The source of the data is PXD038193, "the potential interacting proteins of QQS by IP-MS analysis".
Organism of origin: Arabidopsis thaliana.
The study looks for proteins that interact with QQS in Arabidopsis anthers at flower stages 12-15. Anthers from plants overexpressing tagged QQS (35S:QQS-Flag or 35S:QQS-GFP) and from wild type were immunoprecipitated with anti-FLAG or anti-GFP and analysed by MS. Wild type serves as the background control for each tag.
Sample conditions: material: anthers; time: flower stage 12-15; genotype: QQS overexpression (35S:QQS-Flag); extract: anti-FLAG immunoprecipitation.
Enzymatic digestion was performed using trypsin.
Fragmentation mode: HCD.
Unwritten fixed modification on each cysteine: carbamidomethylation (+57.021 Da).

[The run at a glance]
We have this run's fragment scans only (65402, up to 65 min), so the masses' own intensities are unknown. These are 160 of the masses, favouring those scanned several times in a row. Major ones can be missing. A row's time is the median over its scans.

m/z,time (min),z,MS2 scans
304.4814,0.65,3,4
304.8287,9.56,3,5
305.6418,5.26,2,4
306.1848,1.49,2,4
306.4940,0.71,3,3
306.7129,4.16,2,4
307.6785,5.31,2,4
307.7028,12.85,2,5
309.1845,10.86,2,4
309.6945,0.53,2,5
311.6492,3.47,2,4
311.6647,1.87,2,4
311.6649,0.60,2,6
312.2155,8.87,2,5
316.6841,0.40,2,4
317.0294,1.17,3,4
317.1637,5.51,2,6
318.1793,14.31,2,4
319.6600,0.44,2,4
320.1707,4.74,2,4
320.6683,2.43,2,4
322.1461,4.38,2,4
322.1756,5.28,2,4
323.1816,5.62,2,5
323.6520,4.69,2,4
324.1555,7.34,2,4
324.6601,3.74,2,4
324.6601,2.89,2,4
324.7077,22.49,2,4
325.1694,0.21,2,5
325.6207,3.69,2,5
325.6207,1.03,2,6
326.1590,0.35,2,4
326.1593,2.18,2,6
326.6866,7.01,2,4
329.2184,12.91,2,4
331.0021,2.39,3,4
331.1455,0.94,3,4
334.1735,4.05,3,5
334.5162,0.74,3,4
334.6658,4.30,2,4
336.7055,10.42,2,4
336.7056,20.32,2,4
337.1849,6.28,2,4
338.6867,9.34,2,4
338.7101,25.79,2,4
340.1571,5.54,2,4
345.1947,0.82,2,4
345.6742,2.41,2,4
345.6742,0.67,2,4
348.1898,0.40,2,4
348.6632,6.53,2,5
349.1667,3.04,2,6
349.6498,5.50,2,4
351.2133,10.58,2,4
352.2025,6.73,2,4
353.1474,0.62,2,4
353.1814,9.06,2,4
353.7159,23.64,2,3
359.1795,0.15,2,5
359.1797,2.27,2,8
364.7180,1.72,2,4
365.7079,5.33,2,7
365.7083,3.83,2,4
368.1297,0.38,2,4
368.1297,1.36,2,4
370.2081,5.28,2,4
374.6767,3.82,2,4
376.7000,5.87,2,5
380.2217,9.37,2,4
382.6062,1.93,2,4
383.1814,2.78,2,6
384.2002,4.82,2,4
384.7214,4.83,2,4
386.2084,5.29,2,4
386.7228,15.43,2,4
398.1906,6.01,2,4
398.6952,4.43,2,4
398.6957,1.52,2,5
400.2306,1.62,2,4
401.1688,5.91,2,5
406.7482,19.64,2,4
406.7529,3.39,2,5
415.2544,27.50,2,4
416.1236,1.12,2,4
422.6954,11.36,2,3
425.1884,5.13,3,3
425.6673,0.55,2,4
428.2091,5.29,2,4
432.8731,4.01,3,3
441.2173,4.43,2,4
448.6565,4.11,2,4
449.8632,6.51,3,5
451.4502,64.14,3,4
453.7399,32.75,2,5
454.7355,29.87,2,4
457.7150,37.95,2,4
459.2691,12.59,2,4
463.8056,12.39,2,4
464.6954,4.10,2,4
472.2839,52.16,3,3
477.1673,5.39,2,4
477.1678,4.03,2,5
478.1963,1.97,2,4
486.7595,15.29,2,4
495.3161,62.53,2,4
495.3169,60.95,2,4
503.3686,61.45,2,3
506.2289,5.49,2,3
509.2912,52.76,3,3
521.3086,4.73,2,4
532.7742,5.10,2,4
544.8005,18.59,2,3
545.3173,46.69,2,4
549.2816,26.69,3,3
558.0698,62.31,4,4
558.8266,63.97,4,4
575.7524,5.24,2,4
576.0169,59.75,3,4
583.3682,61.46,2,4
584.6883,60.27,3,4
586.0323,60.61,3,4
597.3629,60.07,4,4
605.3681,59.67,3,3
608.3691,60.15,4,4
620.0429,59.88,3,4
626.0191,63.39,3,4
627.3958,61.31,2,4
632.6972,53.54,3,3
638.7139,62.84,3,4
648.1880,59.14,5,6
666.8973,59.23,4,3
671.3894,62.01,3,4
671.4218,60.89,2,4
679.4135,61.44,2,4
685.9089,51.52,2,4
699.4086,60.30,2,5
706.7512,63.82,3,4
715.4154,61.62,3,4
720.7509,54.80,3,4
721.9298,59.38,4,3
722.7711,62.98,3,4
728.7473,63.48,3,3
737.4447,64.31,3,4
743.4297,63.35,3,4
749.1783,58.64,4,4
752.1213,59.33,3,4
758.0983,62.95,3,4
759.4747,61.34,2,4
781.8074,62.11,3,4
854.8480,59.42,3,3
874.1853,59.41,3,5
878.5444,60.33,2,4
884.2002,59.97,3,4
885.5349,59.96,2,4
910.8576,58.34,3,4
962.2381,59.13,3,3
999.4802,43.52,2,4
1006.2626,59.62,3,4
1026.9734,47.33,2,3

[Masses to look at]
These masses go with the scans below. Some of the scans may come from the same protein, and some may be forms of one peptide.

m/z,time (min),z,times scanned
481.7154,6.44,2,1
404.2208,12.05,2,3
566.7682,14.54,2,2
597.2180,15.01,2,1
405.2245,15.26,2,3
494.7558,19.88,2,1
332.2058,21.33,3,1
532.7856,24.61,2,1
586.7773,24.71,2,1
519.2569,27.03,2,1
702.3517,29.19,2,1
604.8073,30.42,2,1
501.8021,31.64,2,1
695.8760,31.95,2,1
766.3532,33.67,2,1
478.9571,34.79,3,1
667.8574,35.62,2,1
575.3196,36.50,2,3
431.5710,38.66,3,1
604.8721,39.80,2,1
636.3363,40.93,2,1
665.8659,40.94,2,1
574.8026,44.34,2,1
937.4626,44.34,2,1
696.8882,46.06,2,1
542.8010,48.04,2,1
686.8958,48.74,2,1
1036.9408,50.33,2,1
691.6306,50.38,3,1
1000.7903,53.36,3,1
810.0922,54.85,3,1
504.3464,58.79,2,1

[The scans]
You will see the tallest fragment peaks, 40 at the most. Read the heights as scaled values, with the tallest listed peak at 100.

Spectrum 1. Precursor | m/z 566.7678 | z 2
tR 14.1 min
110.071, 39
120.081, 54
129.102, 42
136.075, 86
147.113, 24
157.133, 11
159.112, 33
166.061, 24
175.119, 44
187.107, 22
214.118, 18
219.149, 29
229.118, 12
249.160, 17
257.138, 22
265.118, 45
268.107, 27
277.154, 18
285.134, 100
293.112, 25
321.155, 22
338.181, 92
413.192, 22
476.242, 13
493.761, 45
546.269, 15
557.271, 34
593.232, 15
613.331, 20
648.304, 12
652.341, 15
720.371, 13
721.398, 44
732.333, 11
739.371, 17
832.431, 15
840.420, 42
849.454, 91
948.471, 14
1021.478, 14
Ions assigned: 136.075 [Y immonium], 175.119 [y1], 265.118 [a2], 293.112 [b2], 652.341 [y6], 739.371 [y7], 840.420 [y8]
Candidates, best first:
- YETSGYASVR: strong
Protein: 3-hydroxyisobutyryl-CoA hydrolase-like protein 5 (At1g06550, Q9SHJ8)

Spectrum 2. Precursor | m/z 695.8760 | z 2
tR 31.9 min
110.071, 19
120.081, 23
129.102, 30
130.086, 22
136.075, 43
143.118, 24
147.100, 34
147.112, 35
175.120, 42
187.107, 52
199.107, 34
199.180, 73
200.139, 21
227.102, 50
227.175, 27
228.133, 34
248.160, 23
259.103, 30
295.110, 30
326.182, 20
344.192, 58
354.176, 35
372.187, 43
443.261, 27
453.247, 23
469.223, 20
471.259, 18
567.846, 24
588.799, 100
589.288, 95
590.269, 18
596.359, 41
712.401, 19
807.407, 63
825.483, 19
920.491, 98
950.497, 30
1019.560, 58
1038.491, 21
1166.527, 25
Ions assigned: 129.102 [y1-18], 130.086 [y1-17], 147.112 [y1], 228.133 [internal GGL], 259.103 [b4], 344.192 [a5], 354.176 [b5-18], 372.187 [b5], 443.261 [a6], 453.247 [b6-18], 471.259 [b6], 807.407 [y7], 920.491 [y8], 1019.560 [y9]
Candidates, best first:
- GSGGLVLSTTEIEK: strong
Protein: Uncharacterized protein F9D24.20 (ECAP, Q9M2K5)

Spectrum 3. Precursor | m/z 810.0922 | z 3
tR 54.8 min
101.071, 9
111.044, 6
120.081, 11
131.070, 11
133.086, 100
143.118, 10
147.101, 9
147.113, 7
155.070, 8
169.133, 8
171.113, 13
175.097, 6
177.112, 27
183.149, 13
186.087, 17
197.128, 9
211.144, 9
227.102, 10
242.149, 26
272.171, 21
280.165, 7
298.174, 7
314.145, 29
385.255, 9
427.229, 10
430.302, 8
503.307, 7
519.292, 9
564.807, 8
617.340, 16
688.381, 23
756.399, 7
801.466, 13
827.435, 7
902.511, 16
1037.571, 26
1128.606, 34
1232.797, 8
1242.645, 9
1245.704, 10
Ions assigned: 101.071 [Q immonium], 120.081 [F immonium], 186.087 [b2], 272.171 [y2], 280.165 [internal SPI-18], 298.174 [internal SPI], 314.145 [b3], 385.255 [y3], 427.229 [b4], 564.807 [y10^2+], 617.340 [y5], 688.381 [y6], 801.466 [y7], 902.511 [y8], 1128.606 [y10], 1242.645 [y11]
Candidates, best first:
- GQQIFESPISVNPETIATMLPR: very strong
Protein: SIT4 phosphatase-associated family protein (At3g45190, F4J5I0)

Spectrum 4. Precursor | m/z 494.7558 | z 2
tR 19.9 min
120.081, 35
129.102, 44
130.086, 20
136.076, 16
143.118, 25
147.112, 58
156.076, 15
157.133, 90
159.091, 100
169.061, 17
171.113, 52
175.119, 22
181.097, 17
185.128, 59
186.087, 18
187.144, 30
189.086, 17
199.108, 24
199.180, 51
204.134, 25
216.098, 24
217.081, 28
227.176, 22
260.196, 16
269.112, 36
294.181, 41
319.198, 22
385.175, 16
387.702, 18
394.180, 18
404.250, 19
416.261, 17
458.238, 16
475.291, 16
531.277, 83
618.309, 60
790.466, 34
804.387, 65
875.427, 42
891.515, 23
Ions assigned: 129.102 [y1-18], 130.086 [y1-17], 147.112 [y1], 157.133 [a2], 159.091 [W immonium], 185.128 [b2], 189.086 [internal DT-28], 217.081 [internal DT], 319.198 [y3], 394.180 [y7-17^2+], 458.238 [b4], 531.277 [y5], 618.309 [y6], 804.387 [y7], 875.427 [y8]
Candidates, best first:
- IAWSPDTAK: strong
Protein: Actin-depolymerizing factor 2 (ADF2, Q39251)

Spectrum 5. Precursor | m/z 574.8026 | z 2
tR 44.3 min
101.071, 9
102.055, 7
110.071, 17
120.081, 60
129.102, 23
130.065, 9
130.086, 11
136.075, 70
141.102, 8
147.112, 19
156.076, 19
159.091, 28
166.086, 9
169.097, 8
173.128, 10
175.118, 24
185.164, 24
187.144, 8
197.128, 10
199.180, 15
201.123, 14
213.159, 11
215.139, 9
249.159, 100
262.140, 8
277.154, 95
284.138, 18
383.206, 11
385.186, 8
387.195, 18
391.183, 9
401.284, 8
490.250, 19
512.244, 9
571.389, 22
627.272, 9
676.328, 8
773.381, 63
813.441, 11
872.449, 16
Ions assigned: 102.055 [E immonium], 129.102 [y1-18], 130.086 [y1-17], 136.075 [Y immonium], 147.112 [y1], 159.091 [W immonium], 197.128 [internal VP], 249.159 [a2], 262.140 [y2], 277.154 [b2], 284.138 [internal PW], 383.206 [internal VPW], 387.195 [y6^2+], 391.183 [y3], 490.250 [y4], 627.272 [internal PWVED], 676.328 [y5], 773.381 [y6], 872.449 [y7]
Candidates, best first:
- LYVPWVEDK: very strong
Protein: 5-formyltetrahydrofolate cyclo-ligase, mitochondrial (5FCL, Q8L539)

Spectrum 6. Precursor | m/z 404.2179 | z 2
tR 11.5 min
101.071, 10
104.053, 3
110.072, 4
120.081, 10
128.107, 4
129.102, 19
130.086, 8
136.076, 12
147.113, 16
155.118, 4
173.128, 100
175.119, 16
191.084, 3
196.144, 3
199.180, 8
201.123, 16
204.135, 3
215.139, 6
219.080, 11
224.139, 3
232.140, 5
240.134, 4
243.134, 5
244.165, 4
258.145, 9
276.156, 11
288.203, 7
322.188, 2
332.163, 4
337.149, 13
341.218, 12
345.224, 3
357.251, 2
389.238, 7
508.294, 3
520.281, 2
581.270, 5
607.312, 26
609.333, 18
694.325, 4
Ions assigned: 104.053 [M immonium], 129.102 [y1-18], 130.086 [y1-17], 147.113 [y1], 173.128 [a2], 191.084 [internal SM-28], 201.123 [b2], 215.139 [internal IE-28], 219.080 [internal SM], 243.134 [internal IE], 258.145 [y2-18], 276.156 [y2], 332.163 [internal SMI], 389.238 [y3], 520.281 [y4], 607.312 [y5]
Candidates, best first:
- TVSMIEK: very strong
Protein: Pyruvate kinase (MAH20.13, Q9FNN1)

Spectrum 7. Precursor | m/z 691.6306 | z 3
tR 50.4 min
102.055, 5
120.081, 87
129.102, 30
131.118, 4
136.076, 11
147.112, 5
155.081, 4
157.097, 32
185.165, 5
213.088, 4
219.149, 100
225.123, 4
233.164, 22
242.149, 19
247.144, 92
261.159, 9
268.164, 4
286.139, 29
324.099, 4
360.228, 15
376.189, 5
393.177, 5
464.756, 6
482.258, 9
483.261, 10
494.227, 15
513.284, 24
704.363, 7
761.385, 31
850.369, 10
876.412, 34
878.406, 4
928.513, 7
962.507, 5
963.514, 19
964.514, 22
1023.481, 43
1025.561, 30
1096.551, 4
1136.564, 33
Ions assigned: 102.055 [E immonium], 120.081 [F immonium], 129.102 [y1-18], 136.076 [Y immonium], 147.112 [y1], 324.099 [b2], 850.369 [y7]
Candidates, best first:
- YCIYDFDFVTAENCQK: weak
Protein: Actin-depolymerizing factor 2 (ADF2, Q39251), if the peptide is right

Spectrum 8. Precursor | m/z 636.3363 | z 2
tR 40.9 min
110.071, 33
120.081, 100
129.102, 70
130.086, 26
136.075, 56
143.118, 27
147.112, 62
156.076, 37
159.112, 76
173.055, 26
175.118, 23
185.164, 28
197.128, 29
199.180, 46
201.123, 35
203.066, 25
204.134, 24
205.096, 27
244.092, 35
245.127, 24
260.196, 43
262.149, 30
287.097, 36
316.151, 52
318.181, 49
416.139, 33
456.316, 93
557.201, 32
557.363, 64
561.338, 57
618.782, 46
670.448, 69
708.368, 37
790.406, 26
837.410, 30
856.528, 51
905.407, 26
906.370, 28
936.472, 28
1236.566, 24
Ions assigned: 129.102 [y1-18], 130.086 [y1-17], 147.112 [y1], 173.055 [b2], 260.196 [y2], 287.097 [b3], 416.139 [b4], 456.316 [y4], 557.363 [y5], 670.448 [y6], 856.528 [y7]
Candidates, best first:
- DGNEWITPVIK: very strong
Protein: 3-hydroxyisobutyryl-CoA hydrolase-like protein 5 (At1g06550, Q9SHJ8)

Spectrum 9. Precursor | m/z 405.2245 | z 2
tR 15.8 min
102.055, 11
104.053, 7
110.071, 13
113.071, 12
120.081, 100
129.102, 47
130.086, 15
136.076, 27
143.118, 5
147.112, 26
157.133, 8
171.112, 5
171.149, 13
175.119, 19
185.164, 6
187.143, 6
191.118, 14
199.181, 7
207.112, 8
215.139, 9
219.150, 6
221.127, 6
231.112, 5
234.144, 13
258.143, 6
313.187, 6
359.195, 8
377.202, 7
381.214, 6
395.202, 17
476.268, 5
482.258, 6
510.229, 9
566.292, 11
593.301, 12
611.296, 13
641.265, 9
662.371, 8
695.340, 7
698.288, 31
Ions assigned: 102.055 [E immonium], 120.081 [F immonium], 129.102 [y1-18], 130.086 [y1-17], 147.112 [y1], 207.112 [a2], 258.143 [y2-18], 359.195 [y3-18], 377.202 [y3], 476.268 [y4], 662.371 [y6]
Candidates, best first:
- FSVVTEK: strong
Protein: 3-hydroxyisobutyryl-CoA hydrolase-like protein 5 (At1g06550, Q9SHJ8)

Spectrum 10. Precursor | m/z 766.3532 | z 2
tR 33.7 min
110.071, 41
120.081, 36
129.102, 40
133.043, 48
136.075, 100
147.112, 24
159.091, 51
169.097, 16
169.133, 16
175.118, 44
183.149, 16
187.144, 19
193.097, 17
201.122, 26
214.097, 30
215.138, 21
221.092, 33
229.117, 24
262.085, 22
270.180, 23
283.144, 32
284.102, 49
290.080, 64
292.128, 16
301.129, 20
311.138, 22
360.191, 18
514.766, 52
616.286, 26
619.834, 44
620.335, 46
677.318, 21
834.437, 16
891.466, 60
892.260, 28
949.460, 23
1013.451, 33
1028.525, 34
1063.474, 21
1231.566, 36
Ions assigned: 129.102 [y1-18], 147.112 [y1], 159.091 [W immonium], 284.102 [b2-17], 301.129 [b2], 616.286 [y11^2+], 1063.474 [y9], 1231.566 [y11]
Candidates, best first:
- WNPATLDEVDDEK: strong
Protein: 3-hydroxyisobutyryl-CoA hydrolase-like protein 5 (At1g06550, Q9SHJ8)

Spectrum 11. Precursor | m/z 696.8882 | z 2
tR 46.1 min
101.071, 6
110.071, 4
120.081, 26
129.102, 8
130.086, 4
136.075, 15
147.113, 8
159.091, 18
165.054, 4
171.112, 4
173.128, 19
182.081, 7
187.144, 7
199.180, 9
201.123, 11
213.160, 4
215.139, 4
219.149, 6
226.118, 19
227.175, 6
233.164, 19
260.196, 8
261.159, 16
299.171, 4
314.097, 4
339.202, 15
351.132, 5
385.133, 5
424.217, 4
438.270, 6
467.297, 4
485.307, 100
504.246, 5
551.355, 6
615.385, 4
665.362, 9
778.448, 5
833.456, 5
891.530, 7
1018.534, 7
Ions assigned: 101.071 [Q immonium], 120.081 [F immonium], 129.102 [y1-18], 130.086 [y1-17], 147.113 [y1], 233.164 [a2], 260.196 [y2], 261.159 [b2], 299.171 [internal LGQ], 615.385 [y7], 833.456 [y9], 1018.534 [y11]
Candidates, best first:
- FLLGQSMGGAVALK via the M+1 peak: strong
Protein: Alpha/beta-Hydrolases superfamily protein (MAGL5, Q9FVW6)

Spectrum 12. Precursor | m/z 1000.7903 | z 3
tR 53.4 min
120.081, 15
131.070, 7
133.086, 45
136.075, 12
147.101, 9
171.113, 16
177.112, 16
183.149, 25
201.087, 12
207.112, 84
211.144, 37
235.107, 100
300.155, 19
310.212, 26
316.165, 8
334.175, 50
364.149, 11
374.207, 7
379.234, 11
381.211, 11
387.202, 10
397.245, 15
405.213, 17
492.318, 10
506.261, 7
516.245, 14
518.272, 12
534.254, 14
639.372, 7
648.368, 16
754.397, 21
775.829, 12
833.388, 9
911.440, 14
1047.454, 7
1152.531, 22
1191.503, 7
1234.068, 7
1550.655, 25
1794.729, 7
Ions assigned: 120.081 [F immonium], 136.075 [Y immonium], 171.113 [internal VA], 183.149 [internal PI-28], 201.087 [internal AE], 207.112 [a2], 211.144 [internal PI], 235.107 [b2], 300.155 [internal VAE], 310.212 [internal PIV], 316.165 [b3-18], 334.175 [b3], 364.149 [internal AEY], 374.207 [internal YPI], 381.211 [y3], 387.202 [b4-18], 397.245 [internal PIVS], 405.213 [b4], 506.261 [a5], 516.245 [b5-18], 518.272 [y4], 534.254 [b5], 639.372 [internal PIVSIE], 775.829 [y12^2+], 833.388 [y6], 1047.454 [y17^2+], 1152.531 [y19^2+], 1191.503 [y9], 1234.068 [y20^2+], 1550.655 [y12], 1794.729 [y14]
Candidates, best first:
- SFVAEYPIVSIEDPFDQDDWEHYAK: very strong
Protein: Bifunctional enolase 2/transcriptional activator (ENO2, P25696)

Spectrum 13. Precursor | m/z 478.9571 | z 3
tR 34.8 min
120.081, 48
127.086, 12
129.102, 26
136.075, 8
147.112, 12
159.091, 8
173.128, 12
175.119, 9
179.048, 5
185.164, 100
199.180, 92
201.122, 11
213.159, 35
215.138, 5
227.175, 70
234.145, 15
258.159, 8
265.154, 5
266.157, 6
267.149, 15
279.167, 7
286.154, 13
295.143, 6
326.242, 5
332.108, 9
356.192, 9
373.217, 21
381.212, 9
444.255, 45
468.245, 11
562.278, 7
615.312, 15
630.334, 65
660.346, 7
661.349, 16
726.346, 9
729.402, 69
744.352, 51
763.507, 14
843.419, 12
Ions assigned: 129.102 [y1-18], 147.112 [y1], 173.128 [a2], 201.122 [b2], 763.507 [y7]
Candidates, best first:
- ISEDVKPPPLVLK: strong
Protein: Alpha/beta-Hydrolases superfamily protein (MAGL5, Q9FVW6)
Looks chimeric with: LVEFSFSK [z=2] - 213.159 [b2], 234.145 [y2], 381.212 [y3], 468.245 [y4], 615.312 [y5], 744.352 [y6], 843.419 [y7]

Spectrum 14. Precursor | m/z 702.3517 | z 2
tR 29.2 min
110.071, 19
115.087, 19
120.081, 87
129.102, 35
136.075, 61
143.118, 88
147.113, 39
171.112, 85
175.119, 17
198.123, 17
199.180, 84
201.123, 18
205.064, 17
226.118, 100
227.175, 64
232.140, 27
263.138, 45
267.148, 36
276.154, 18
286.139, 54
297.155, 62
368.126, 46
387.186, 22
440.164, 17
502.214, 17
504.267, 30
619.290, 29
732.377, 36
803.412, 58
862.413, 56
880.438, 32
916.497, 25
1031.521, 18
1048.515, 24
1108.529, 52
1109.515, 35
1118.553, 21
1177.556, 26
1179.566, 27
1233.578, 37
Ions assigned: 129.102 [y1-18], 143.118 [a2], 147.113 [y1], 171.112 [b2], 276.154 [y2], 286.139 [b3], 387.186 [y3-18], 504.267 [y4], 619.290 [y5], 732.377 [y6], 803.412 [y7], 916.497 [y8], 1031.521 [y9], 1118.553 [y10], 1233.578 [y11]
Candidates, best first:
- VADSDLALDVEEK: very strong
Protein: Eukaryotic peptide chain release factor subunit 1-1 (ERF1-1, Q39097)

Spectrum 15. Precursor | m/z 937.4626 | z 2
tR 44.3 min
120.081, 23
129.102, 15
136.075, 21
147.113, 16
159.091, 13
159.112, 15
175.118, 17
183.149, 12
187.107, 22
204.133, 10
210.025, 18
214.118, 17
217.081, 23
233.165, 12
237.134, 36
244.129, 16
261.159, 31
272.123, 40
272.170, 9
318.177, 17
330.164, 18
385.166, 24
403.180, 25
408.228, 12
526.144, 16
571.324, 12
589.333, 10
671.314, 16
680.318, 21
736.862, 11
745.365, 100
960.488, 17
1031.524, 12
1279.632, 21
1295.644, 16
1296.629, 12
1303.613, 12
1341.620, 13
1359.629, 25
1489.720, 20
Ions assigned: 120.081 [F immonium], 129.102 [y1-18], 136.075 [Y immonium], 147.113 [y1], 233.165 [a2], 261.159 [b2], 408.228 [b3], 960.488 [y9], 1031.524 [y10], 1303.613 [y13]
Candidates, best first:
- IFFYGSQAGPVAECSLK: strong
Protein: Uncharacterized protein At2g38430 (At2g38430, O80908)

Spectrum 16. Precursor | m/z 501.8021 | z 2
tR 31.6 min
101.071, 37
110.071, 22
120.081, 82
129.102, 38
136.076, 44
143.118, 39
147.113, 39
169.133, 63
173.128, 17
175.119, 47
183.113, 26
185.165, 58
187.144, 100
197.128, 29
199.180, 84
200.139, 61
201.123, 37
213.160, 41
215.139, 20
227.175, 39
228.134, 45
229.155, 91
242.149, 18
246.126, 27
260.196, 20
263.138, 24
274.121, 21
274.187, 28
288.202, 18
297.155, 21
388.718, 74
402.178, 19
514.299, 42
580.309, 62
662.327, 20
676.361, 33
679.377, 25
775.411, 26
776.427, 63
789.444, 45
Ions assigned: 120.081 [F immonium], 129.102 [y1-18], 147.113 [y1], 199.180 [a2], 227.175 [b2], 228.134 [internal VGA], 388.718 [y8^2+], 580.309 [y6], 679.377 [y7], 776.427 [y8]
Candidates, best first:
- ILPVGAASFK: moderate
Protein: Bifunctional enolase 2/transcriptional activator (ENO2, P25696), if the peptide is right

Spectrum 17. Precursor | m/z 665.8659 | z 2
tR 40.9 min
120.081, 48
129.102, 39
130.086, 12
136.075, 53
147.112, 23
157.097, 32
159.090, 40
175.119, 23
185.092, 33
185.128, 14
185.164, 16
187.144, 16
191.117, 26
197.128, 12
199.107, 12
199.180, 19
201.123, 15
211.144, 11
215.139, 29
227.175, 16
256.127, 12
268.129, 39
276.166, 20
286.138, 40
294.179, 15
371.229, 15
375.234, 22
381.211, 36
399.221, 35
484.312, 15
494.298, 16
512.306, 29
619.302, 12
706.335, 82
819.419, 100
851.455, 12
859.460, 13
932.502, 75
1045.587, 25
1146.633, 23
Ions assigned: 157.097 [a2], 175.119 [y1], 185.092 [b2], 187.144 [internal TL-28], 197.128 [internal TL-18], 199.107 [internal PT], 199.180 [internal LL-28], 201.123 [internal IS], 215.139 [internal TL], 227.175 [internal LL], 268.129 [b3-18], 286.138 [b3], 371.229 [a4], 375.234 [y3], 381.211 [b4-18], 399.221 [b4], 484.312 [a5], 494.298 [b5-18], 512.306 [b5], 619.302 [y5], 706.335 [y6], 819.419 [y7], 932.502 [y8], 1045.587 [y9], 1146.633 [y10]
Candidates, best first:
- SPTLLISEDLSR: very strong
Protein: Regulator of chromosome condensation (RCC1) family protein (C24_LOCUS21845, A0A5S9Y3Q2)

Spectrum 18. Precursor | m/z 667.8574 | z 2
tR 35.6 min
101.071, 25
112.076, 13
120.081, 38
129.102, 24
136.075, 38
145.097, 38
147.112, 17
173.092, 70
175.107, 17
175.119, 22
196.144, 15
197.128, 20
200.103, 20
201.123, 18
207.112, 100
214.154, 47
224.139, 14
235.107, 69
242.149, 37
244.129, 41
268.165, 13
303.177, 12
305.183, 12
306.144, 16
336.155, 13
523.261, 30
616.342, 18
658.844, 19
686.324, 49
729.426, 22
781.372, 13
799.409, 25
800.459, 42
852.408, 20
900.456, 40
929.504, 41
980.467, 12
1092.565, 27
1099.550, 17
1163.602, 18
Ions assigned: 101.071 [a1], 120.081 [F immonium], 129.102 [y1-18], 147.112 [y1], 214.154 [a2], 224.139 [b2-18], 242.149 [b2], 305.183 [y3], 658.844 [precursor-18^2+], 781.372 [y7], 852.408 [y8], 980.467 [y9]
Candidates, best first:
- QIIQAFEAEASK: strong
Protein: 3-hydroxyisobutyryl-CoA hydrolase-like protein 5 (At1g06550, Q9SHJ8)

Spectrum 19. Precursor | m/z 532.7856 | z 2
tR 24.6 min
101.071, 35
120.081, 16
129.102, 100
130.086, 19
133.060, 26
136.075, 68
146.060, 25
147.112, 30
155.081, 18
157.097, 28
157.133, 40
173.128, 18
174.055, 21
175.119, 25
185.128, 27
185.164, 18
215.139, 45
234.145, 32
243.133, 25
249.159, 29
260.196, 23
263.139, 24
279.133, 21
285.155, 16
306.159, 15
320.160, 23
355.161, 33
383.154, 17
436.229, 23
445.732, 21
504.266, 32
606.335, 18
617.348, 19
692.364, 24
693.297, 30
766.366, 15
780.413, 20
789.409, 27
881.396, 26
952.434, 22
Ions assigned: none made
Candidates, best first: unassigned
Seems to contain ions of: LADCGIGFGR [z=2] - 175.119 [y1], 185.128 [b2], 436.229 [y4], 606.335 [y6], 766.366 [y7], 881.396 [y8], 952.434 [y9]

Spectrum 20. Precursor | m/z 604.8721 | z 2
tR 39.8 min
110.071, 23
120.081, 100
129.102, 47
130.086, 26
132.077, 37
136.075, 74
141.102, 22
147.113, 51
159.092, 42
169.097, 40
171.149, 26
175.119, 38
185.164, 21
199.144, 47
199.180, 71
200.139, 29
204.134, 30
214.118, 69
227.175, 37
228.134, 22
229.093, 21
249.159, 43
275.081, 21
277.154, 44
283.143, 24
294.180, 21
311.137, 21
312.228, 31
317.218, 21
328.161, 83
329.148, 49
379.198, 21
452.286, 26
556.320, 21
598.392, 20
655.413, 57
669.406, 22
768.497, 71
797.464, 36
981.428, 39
Ions assigned: 129.102 [y1-18], 130.086 [y1-17], 147.113 [y1], 204.134 [y2], 214.118 [b2], 311.137 [b3-17], 317.218 [y3], 328.161 [b3], 452.286 [internal PALIG], 598.392 [y6], 655.413 [y7], 768.497 [y8]
Candidates, best first:
- VNNIIGPALIGK: very strong
Protein: Bifunctional enolase 2/transcriptional activator (ENO2, P25696)

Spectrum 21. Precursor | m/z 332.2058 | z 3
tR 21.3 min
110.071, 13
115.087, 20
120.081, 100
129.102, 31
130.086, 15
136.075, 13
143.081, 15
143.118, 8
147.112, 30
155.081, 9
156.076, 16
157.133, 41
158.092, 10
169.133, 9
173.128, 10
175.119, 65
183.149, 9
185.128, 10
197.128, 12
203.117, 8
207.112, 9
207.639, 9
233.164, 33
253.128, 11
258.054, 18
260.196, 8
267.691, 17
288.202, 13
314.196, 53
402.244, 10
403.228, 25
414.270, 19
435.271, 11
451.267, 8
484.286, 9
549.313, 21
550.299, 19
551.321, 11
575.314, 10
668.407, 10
Ions assigned: 110.071 [H immonium], 129.102 [y1-18], 130.086 [y1-17], 147.112 [y1], 157.133 [a2], 185.128 [b2], 260.196 [y2], 484.286 [y4], 668.407 [y6]
Candidates, best first:
- AIAAAISHLK: very strong
Protein: E3 UFM1-protein ligase 1 homolog (At3g46220, Q9LX73)

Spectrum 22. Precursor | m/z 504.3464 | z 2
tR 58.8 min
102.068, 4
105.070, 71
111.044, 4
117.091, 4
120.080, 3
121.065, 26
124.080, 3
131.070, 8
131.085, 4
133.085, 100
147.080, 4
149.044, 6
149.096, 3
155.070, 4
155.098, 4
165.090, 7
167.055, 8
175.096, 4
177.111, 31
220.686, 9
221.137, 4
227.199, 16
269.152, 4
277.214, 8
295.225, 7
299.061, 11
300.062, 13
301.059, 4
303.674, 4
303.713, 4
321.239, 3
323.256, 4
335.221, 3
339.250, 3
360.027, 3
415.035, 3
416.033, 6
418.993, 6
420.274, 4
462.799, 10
Ions assigned: none made
Candidates, best first: no confident match

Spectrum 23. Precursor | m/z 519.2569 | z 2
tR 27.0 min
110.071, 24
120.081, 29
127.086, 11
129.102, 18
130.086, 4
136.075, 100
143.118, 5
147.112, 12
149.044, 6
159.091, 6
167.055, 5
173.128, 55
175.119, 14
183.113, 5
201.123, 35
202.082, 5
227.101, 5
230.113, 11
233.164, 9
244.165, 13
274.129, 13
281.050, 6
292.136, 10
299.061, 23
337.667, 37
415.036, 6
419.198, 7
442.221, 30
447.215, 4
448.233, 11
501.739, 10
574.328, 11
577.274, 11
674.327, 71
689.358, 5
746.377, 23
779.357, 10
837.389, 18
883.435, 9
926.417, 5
Ions assigned: 136.075 [Y immonium], 173.128 [a2], 175.119 [y1], 183.113 [b2-18], 201.123 [b2], 227.101 [internal PE], 337.667 [y5^2+], 419.198 [y6^2+], 448.233 [y3], 577.274 [y4], 674.327 [y5], 837.389 [y6]
Candidates, best first:
- SLYPELCR: very strong
Protein: Enoyl-CoA delta isomerase 3 (ECI3, O23300)

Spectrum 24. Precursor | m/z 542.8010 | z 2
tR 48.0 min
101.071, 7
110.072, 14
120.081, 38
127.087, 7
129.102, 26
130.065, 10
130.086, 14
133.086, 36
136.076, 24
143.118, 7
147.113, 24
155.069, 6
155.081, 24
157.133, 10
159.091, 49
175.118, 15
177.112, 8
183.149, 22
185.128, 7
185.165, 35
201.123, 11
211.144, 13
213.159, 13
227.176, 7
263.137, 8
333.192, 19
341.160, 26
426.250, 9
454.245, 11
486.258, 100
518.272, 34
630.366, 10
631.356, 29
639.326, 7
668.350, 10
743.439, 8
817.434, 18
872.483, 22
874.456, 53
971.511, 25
Ions assigned: 101.071 [Q immonium], 127.087 [internal PG-28], 129.102 [y1-18], 130.086 [y1-17], 147.113 [y1], 155.081 [internal PG], 159.091 [W immonium], 183.149 [a2], 211.144 [b2], 333.192 [y2], 341.160 [internal PGW], 426.250 [a4], 454.245 [b4], 486.258 [y8^2+], 518.272 [y4], 631.356 [y5], 639.326 [internal PGWLGQ], 817.434 [y6], 874.456 [y7], 971.511 [y8]
Candidates, best first:
- IPGWLGQWK: very strong
Protein: Multiple inositol polyphosphate phosphatase 1 (At1g09870, Q941B2)

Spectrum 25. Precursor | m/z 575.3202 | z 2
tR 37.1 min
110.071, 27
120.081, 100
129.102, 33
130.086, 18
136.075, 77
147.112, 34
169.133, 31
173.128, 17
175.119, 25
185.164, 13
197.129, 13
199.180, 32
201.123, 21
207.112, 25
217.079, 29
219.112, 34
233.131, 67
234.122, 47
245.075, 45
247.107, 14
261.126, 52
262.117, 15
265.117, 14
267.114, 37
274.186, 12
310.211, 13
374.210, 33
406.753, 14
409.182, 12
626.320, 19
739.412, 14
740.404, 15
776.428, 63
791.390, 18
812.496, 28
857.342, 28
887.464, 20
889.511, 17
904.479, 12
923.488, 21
Ions assigned: 120.081 [F immonium], 129.102 [y1-18], 130.086 [y1-17], 147.112 [y1], 197.129 [b2-64], 233.131 [a2], 261.126 [b2], 310.211 [b3-64], 374.210 [b3], 776.428 [y8], 889.511 [y9]
Candidates, best first:
- M[Oxidation]ILPVGAASFK: weak
Protein: Bifunctional enolase 2/transcriptional activator (ENO2, P25696), if the peptide is right

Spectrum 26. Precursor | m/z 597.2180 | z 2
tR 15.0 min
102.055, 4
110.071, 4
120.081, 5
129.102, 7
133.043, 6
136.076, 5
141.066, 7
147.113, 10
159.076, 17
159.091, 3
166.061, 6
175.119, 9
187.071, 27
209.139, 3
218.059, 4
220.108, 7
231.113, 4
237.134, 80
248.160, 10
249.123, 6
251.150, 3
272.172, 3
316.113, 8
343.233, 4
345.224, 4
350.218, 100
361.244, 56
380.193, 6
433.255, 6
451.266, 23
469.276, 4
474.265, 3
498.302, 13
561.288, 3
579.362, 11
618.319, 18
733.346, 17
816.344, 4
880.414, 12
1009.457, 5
Ions assigned: 120.081 [F immonium], 133.043 [a1], 136.076 [Y immonium], 175.119 [y1], 218.059 [b2], 816.344 [y6]
Candidates, best first:
- CGCGFNCYR: weak
Protein: Uncharacterized protein (At1g02813, F4HXM8), if the peptide is right

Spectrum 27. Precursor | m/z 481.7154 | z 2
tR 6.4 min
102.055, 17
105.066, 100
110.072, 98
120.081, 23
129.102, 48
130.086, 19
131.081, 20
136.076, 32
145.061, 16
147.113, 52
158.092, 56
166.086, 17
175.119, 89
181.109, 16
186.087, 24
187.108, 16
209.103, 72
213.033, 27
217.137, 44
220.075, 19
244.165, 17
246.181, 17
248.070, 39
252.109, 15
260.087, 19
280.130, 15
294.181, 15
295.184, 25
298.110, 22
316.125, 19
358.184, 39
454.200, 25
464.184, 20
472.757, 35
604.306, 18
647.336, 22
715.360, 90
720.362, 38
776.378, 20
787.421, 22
Ions assigned: 102.055 [E immonium], 129.102 [y1-18], 130.086 [y1-17], 147.113 [y1], 220.075 [a2], 244.165 [y2], 248.070 [b2], 358.184 [y7^2+], 715.360 [y7]
Candidates, best first:
- SCPAESSPK: weak
Protein: Multiple inositol polyphosphate phosphatase 1 (At1g09870, Q941B2), if the peptide is right

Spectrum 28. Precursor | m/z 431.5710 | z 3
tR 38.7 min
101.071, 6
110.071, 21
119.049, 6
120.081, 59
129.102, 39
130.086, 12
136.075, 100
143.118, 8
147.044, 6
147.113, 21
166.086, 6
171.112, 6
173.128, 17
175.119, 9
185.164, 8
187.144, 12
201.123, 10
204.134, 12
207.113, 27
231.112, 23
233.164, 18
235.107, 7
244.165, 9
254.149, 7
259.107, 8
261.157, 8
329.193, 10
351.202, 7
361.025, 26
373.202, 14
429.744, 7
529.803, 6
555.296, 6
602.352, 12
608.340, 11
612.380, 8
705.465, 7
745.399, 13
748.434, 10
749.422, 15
Ions assigned: 110.071 [H immonium], 120.081 [F immonium], 129.102 [y1-18], 130.086 [y1-17], 136.075 [Y immonium], 147.113 [y1], 173.128 [internal SI-28], 201.123 [internal SI], 204.134 [y2], 207.113 [a2], 233.164 [internal IF-28], 235.107 [b2], 261.157 [internal IF], 351.202 [y3], 373.202 [y7^2+], 429.744 [y8^2+], 529.803 [y10^2+], 608.340 [y6], 745.399 [y7]
Candidates, best first:
- YASILHGSIFGK: very strong
Protein: Regulator of chromosome condensation (RCC1) family protein (C24_LOCUS21845, A0A5S9Y3Q2)

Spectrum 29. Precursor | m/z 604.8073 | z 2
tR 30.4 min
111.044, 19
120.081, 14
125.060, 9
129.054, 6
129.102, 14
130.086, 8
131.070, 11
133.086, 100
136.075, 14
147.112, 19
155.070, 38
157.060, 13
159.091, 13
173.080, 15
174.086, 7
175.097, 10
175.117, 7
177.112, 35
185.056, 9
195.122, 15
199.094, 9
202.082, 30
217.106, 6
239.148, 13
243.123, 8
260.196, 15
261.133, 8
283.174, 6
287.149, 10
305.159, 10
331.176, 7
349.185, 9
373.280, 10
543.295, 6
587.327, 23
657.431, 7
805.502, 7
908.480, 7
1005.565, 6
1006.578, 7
Ions assigned: 136.075 [Y immonium], 159.091 [W immonium], 175.117 [y1], 908.480 [y8]
Candidates, best first:
- WNGEVYATIR: weak
- TAAENDFVTLK: very weak
Another sequence also explains some of the peaks.
Protein: Enoyl-CoA delta isomerase 3 (ECI3, O23300), if the peptide is right

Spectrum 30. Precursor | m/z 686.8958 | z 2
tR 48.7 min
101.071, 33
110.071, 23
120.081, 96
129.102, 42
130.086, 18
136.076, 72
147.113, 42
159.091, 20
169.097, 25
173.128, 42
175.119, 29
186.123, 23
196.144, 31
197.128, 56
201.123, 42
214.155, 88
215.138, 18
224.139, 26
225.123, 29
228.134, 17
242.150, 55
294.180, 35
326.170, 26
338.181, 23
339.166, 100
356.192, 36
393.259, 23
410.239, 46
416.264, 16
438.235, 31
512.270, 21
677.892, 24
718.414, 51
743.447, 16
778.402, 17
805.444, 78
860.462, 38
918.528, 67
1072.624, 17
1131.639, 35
Ions assigned: 101.071 [a1], 120.081 [F immonium], 129.102 [y1-18], 130.086 [y1-17], 147.113 [y1], 173.128 [internal IS-28], 201.123 [internal IS], 214.155 [a2], 224.139 [b2-18], 225.123 [b2-17], 228.134 [internal LN], 242.150 [b2], 294.180 [y2], 326.170 [internal PEV], 338.181 [b3-18], 339.166 [b3-17], 356.192 [b3], 438.235 [b4-17], 677.892 [precursor-18^2+], 718.414 [y6], 805.444 [y7], 918.528 [y8], 1131.639 [y10]
Candidates, best first:
- QLNVISPEVVFK: very strong
Protein: 3-hydroxyisobutyryl-CoA hydrolase-like protein 5 (At1g06550, Q9SHJ8)

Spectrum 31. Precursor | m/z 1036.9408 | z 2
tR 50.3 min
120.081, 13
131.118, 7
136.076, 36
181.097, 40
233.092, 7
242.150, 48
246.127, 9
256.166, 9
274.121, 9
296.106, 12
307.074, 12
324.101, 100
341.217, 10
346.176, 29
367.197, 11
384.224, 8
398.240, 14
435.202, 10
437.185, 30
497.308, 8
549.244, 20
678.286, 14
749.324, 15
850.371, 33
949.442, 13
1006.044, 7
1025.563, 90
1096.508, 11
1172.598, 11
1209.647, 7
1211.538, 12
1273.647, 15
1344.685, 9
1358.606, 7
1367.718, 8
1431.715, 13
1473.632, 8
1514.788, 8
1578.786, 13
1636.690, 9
Ions assigned: 120.081 [F immonium], 136.076 [Y immonium], 246.127 [internal CI-28], 274.121 [internal CI], 296.106 [a2], 324.101 [b2], 435.202 [y3], 437.185 [b3], 549.244 [y4], 678.286 [y5], 749.324 [y6], 850.371 [y7], 949.442 [y8], 1096.508 [y9], 1211.538 [y10], 1358.606 [y11], 1473.632 [y12], 1636.690 [y13]
Candidates, best first:
- YCIYDFDFVTAENCQK: very strong
Protein: Actin-depolymerizing factor 2 (ADF2, Q39251)

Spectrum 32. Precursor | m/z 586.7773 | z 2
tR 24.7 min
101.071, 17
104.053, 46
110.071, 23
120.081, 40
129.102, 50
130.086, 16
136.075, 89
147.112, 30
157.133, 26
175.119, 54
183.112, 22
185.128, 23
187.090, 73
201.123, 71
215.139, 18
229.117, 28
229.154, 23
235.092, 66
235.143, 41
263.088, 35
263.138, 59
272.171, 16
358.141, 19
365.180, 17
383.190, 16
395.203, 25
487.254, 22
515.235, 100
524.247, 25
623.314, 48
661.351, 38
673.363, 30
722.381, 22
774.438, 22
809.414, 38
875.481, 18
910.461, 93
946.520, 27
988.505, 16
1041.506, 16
Ions assigned: 104.053 [M immonium], 136.075 [Y immonium], 175.119 [y1], 235.092 [a2], 263.088 [b2], 395.203 [y3], 524.247 [y4], 623.314 [y5], 722.381 [y6], 809.414 [y7], 910.461 [y8], 1041.506 [y9]
Candidates, best first:
- MMTSVVEGYR: very strong
Protein: Uncharacterized protein F9D24.20 (ECAP, Q9M2K5)

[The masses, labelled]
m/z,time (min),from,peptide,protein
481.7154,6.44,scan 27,SCPAESSPK (uncertain),"Multiple inositol polyphosphate phosphatase 1 (Q941B2), if the peptide is right"
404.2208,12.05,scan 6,TVSMIEK,MAH20.13
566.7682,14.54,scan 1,YETSGYASVR,At1g06550
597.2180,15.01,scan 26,CGCGFNCYR (only a guess),"Uncharacterized protein (F4HXM8), if the peptide is right"
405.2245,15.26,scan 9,FSVVTEK,At1g06550
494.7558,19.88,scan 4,IAWSPDTAK,ADF2
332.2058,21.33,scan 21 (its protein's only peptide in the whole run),AIAAAISHLK,At3g46220 (rests on one peptide)
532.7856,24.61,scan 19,unassigned,-
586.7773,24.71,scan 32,MMTSVVEGYR,ECAP
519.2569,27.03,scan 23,SLYPELCR,ECI3
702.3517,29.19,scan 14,VADSDLALDVEEK,ERF1-1
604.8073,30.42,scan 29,WNGEVYATIR (uncertain),"ECI3, if the peptide is right"
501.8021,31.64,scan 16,ILPVGAASFK (uncertain),"ENO2, if the peptide is right"
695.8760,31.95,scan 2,GSGGLVLSTTEIEK,ECAP
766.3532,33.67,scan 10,WNPATLDEVDDEK,At1g06550
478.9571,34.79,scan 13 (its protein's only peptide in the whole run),ISEDVKPPPLVLK,MAGL5 (rests on one peptide)
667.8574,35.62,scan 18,QIIQAFEAEASK,At1g06550
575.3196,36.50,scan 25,M[Oxidation]ILPVGAASFK (uncertain),"ENO2, if the peptide is right"
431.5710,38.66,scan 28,YASILHGSIFGK,Regulator of chromosome condensation (RCC1) family protein (A0A5S9Y3Q2)
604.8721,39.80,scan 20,VNNIIGPALIGK,ENO2
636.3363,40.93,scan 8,DGNEWITPVIK,At1g06550
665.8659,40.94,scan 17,SPTLLISEDLSR,Regulator of chromosome condensation (RCC1) family protein (A0A5S9Y3Q2)
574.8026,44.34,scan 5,LYVPWVEDK,5FCL
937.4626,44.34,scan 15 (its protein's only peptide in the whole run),IFFYGSQAGPVAECSLK,Uncharacterized protein At2g38430 (O80908) (rests on one peptide)
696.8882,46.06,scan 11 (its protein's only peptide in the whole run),FLLGQSMGGAVALK via the M+1 peak,MAGL5 (rests on one peptide)
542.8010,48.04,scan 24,IPGWLGQWK,Multiple inositol polyphosphate phosphatase 1 (Q941B2)
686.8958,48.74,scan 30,QLNVISPEVVFK,At1g06550
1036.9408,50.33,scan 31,YCIYDFDFVTAENCQK,ADF2
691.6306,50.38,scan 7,YCIYDFDFVTAENCQK (uncertain),"ADF2, if the peptide is right"
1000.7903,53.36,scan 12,SFVAEYPIVSIEDPFDQDDWEHYAK,ENO2
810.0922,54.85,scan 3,GQQIFESPISVNPETIATMLPR,SIT4 phosphatase-associated family protein (F4J5I0)
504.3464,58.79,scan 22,unassigned,-

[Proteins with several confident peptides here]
- Scans 1, 8, 9, 10, 18 and 30: 6 peptides of 3-hydroxyisobutyryl-CoA hydrolase-like protein 5 (At1g06550, Q9SHJ8). These scans cover residues 31-42, 129-135, 249-271, 336-348 and 377-386 of its 387 residues.
- Scans 2 and 32: 2 peptides of Uncharacterized protein F9D24.20 (ECAP, Q9M2K5). These scans cover residues 649-658 and 689-702 of its 784 residues.
- Scans 4 and 31: 2 peptides of Actin-depolymerizing factor 2 (ADF2, Q39251). These scans cover residues 65-80 and 86-94 of its 137 residues. Scan 7 may belong here too.
- Scans 11 and 13: 2 peptides of Alpha/beta-Hydrolases superfamily protein (MAGL5, Q9FVW6). These scans cover residues 198-211 and 232-244 of its 382 residues.
- Scans 12 and 20: 2 peptides of Bifunctional enolase 2/transcriptional activator (ENO2, P25696). These scans cover residues 70-81 and 289-313 of its 444 residues. Scans 16 and 25 may belong here too.
- Scans 17 and 28: 2 peptides of Regulator of chromosome condensation (RCC1) family protein (C24_LOCUS21845, A0A5S9Y3Q2). These scans cover residues 5-16 and 468-479 of its 553 residues.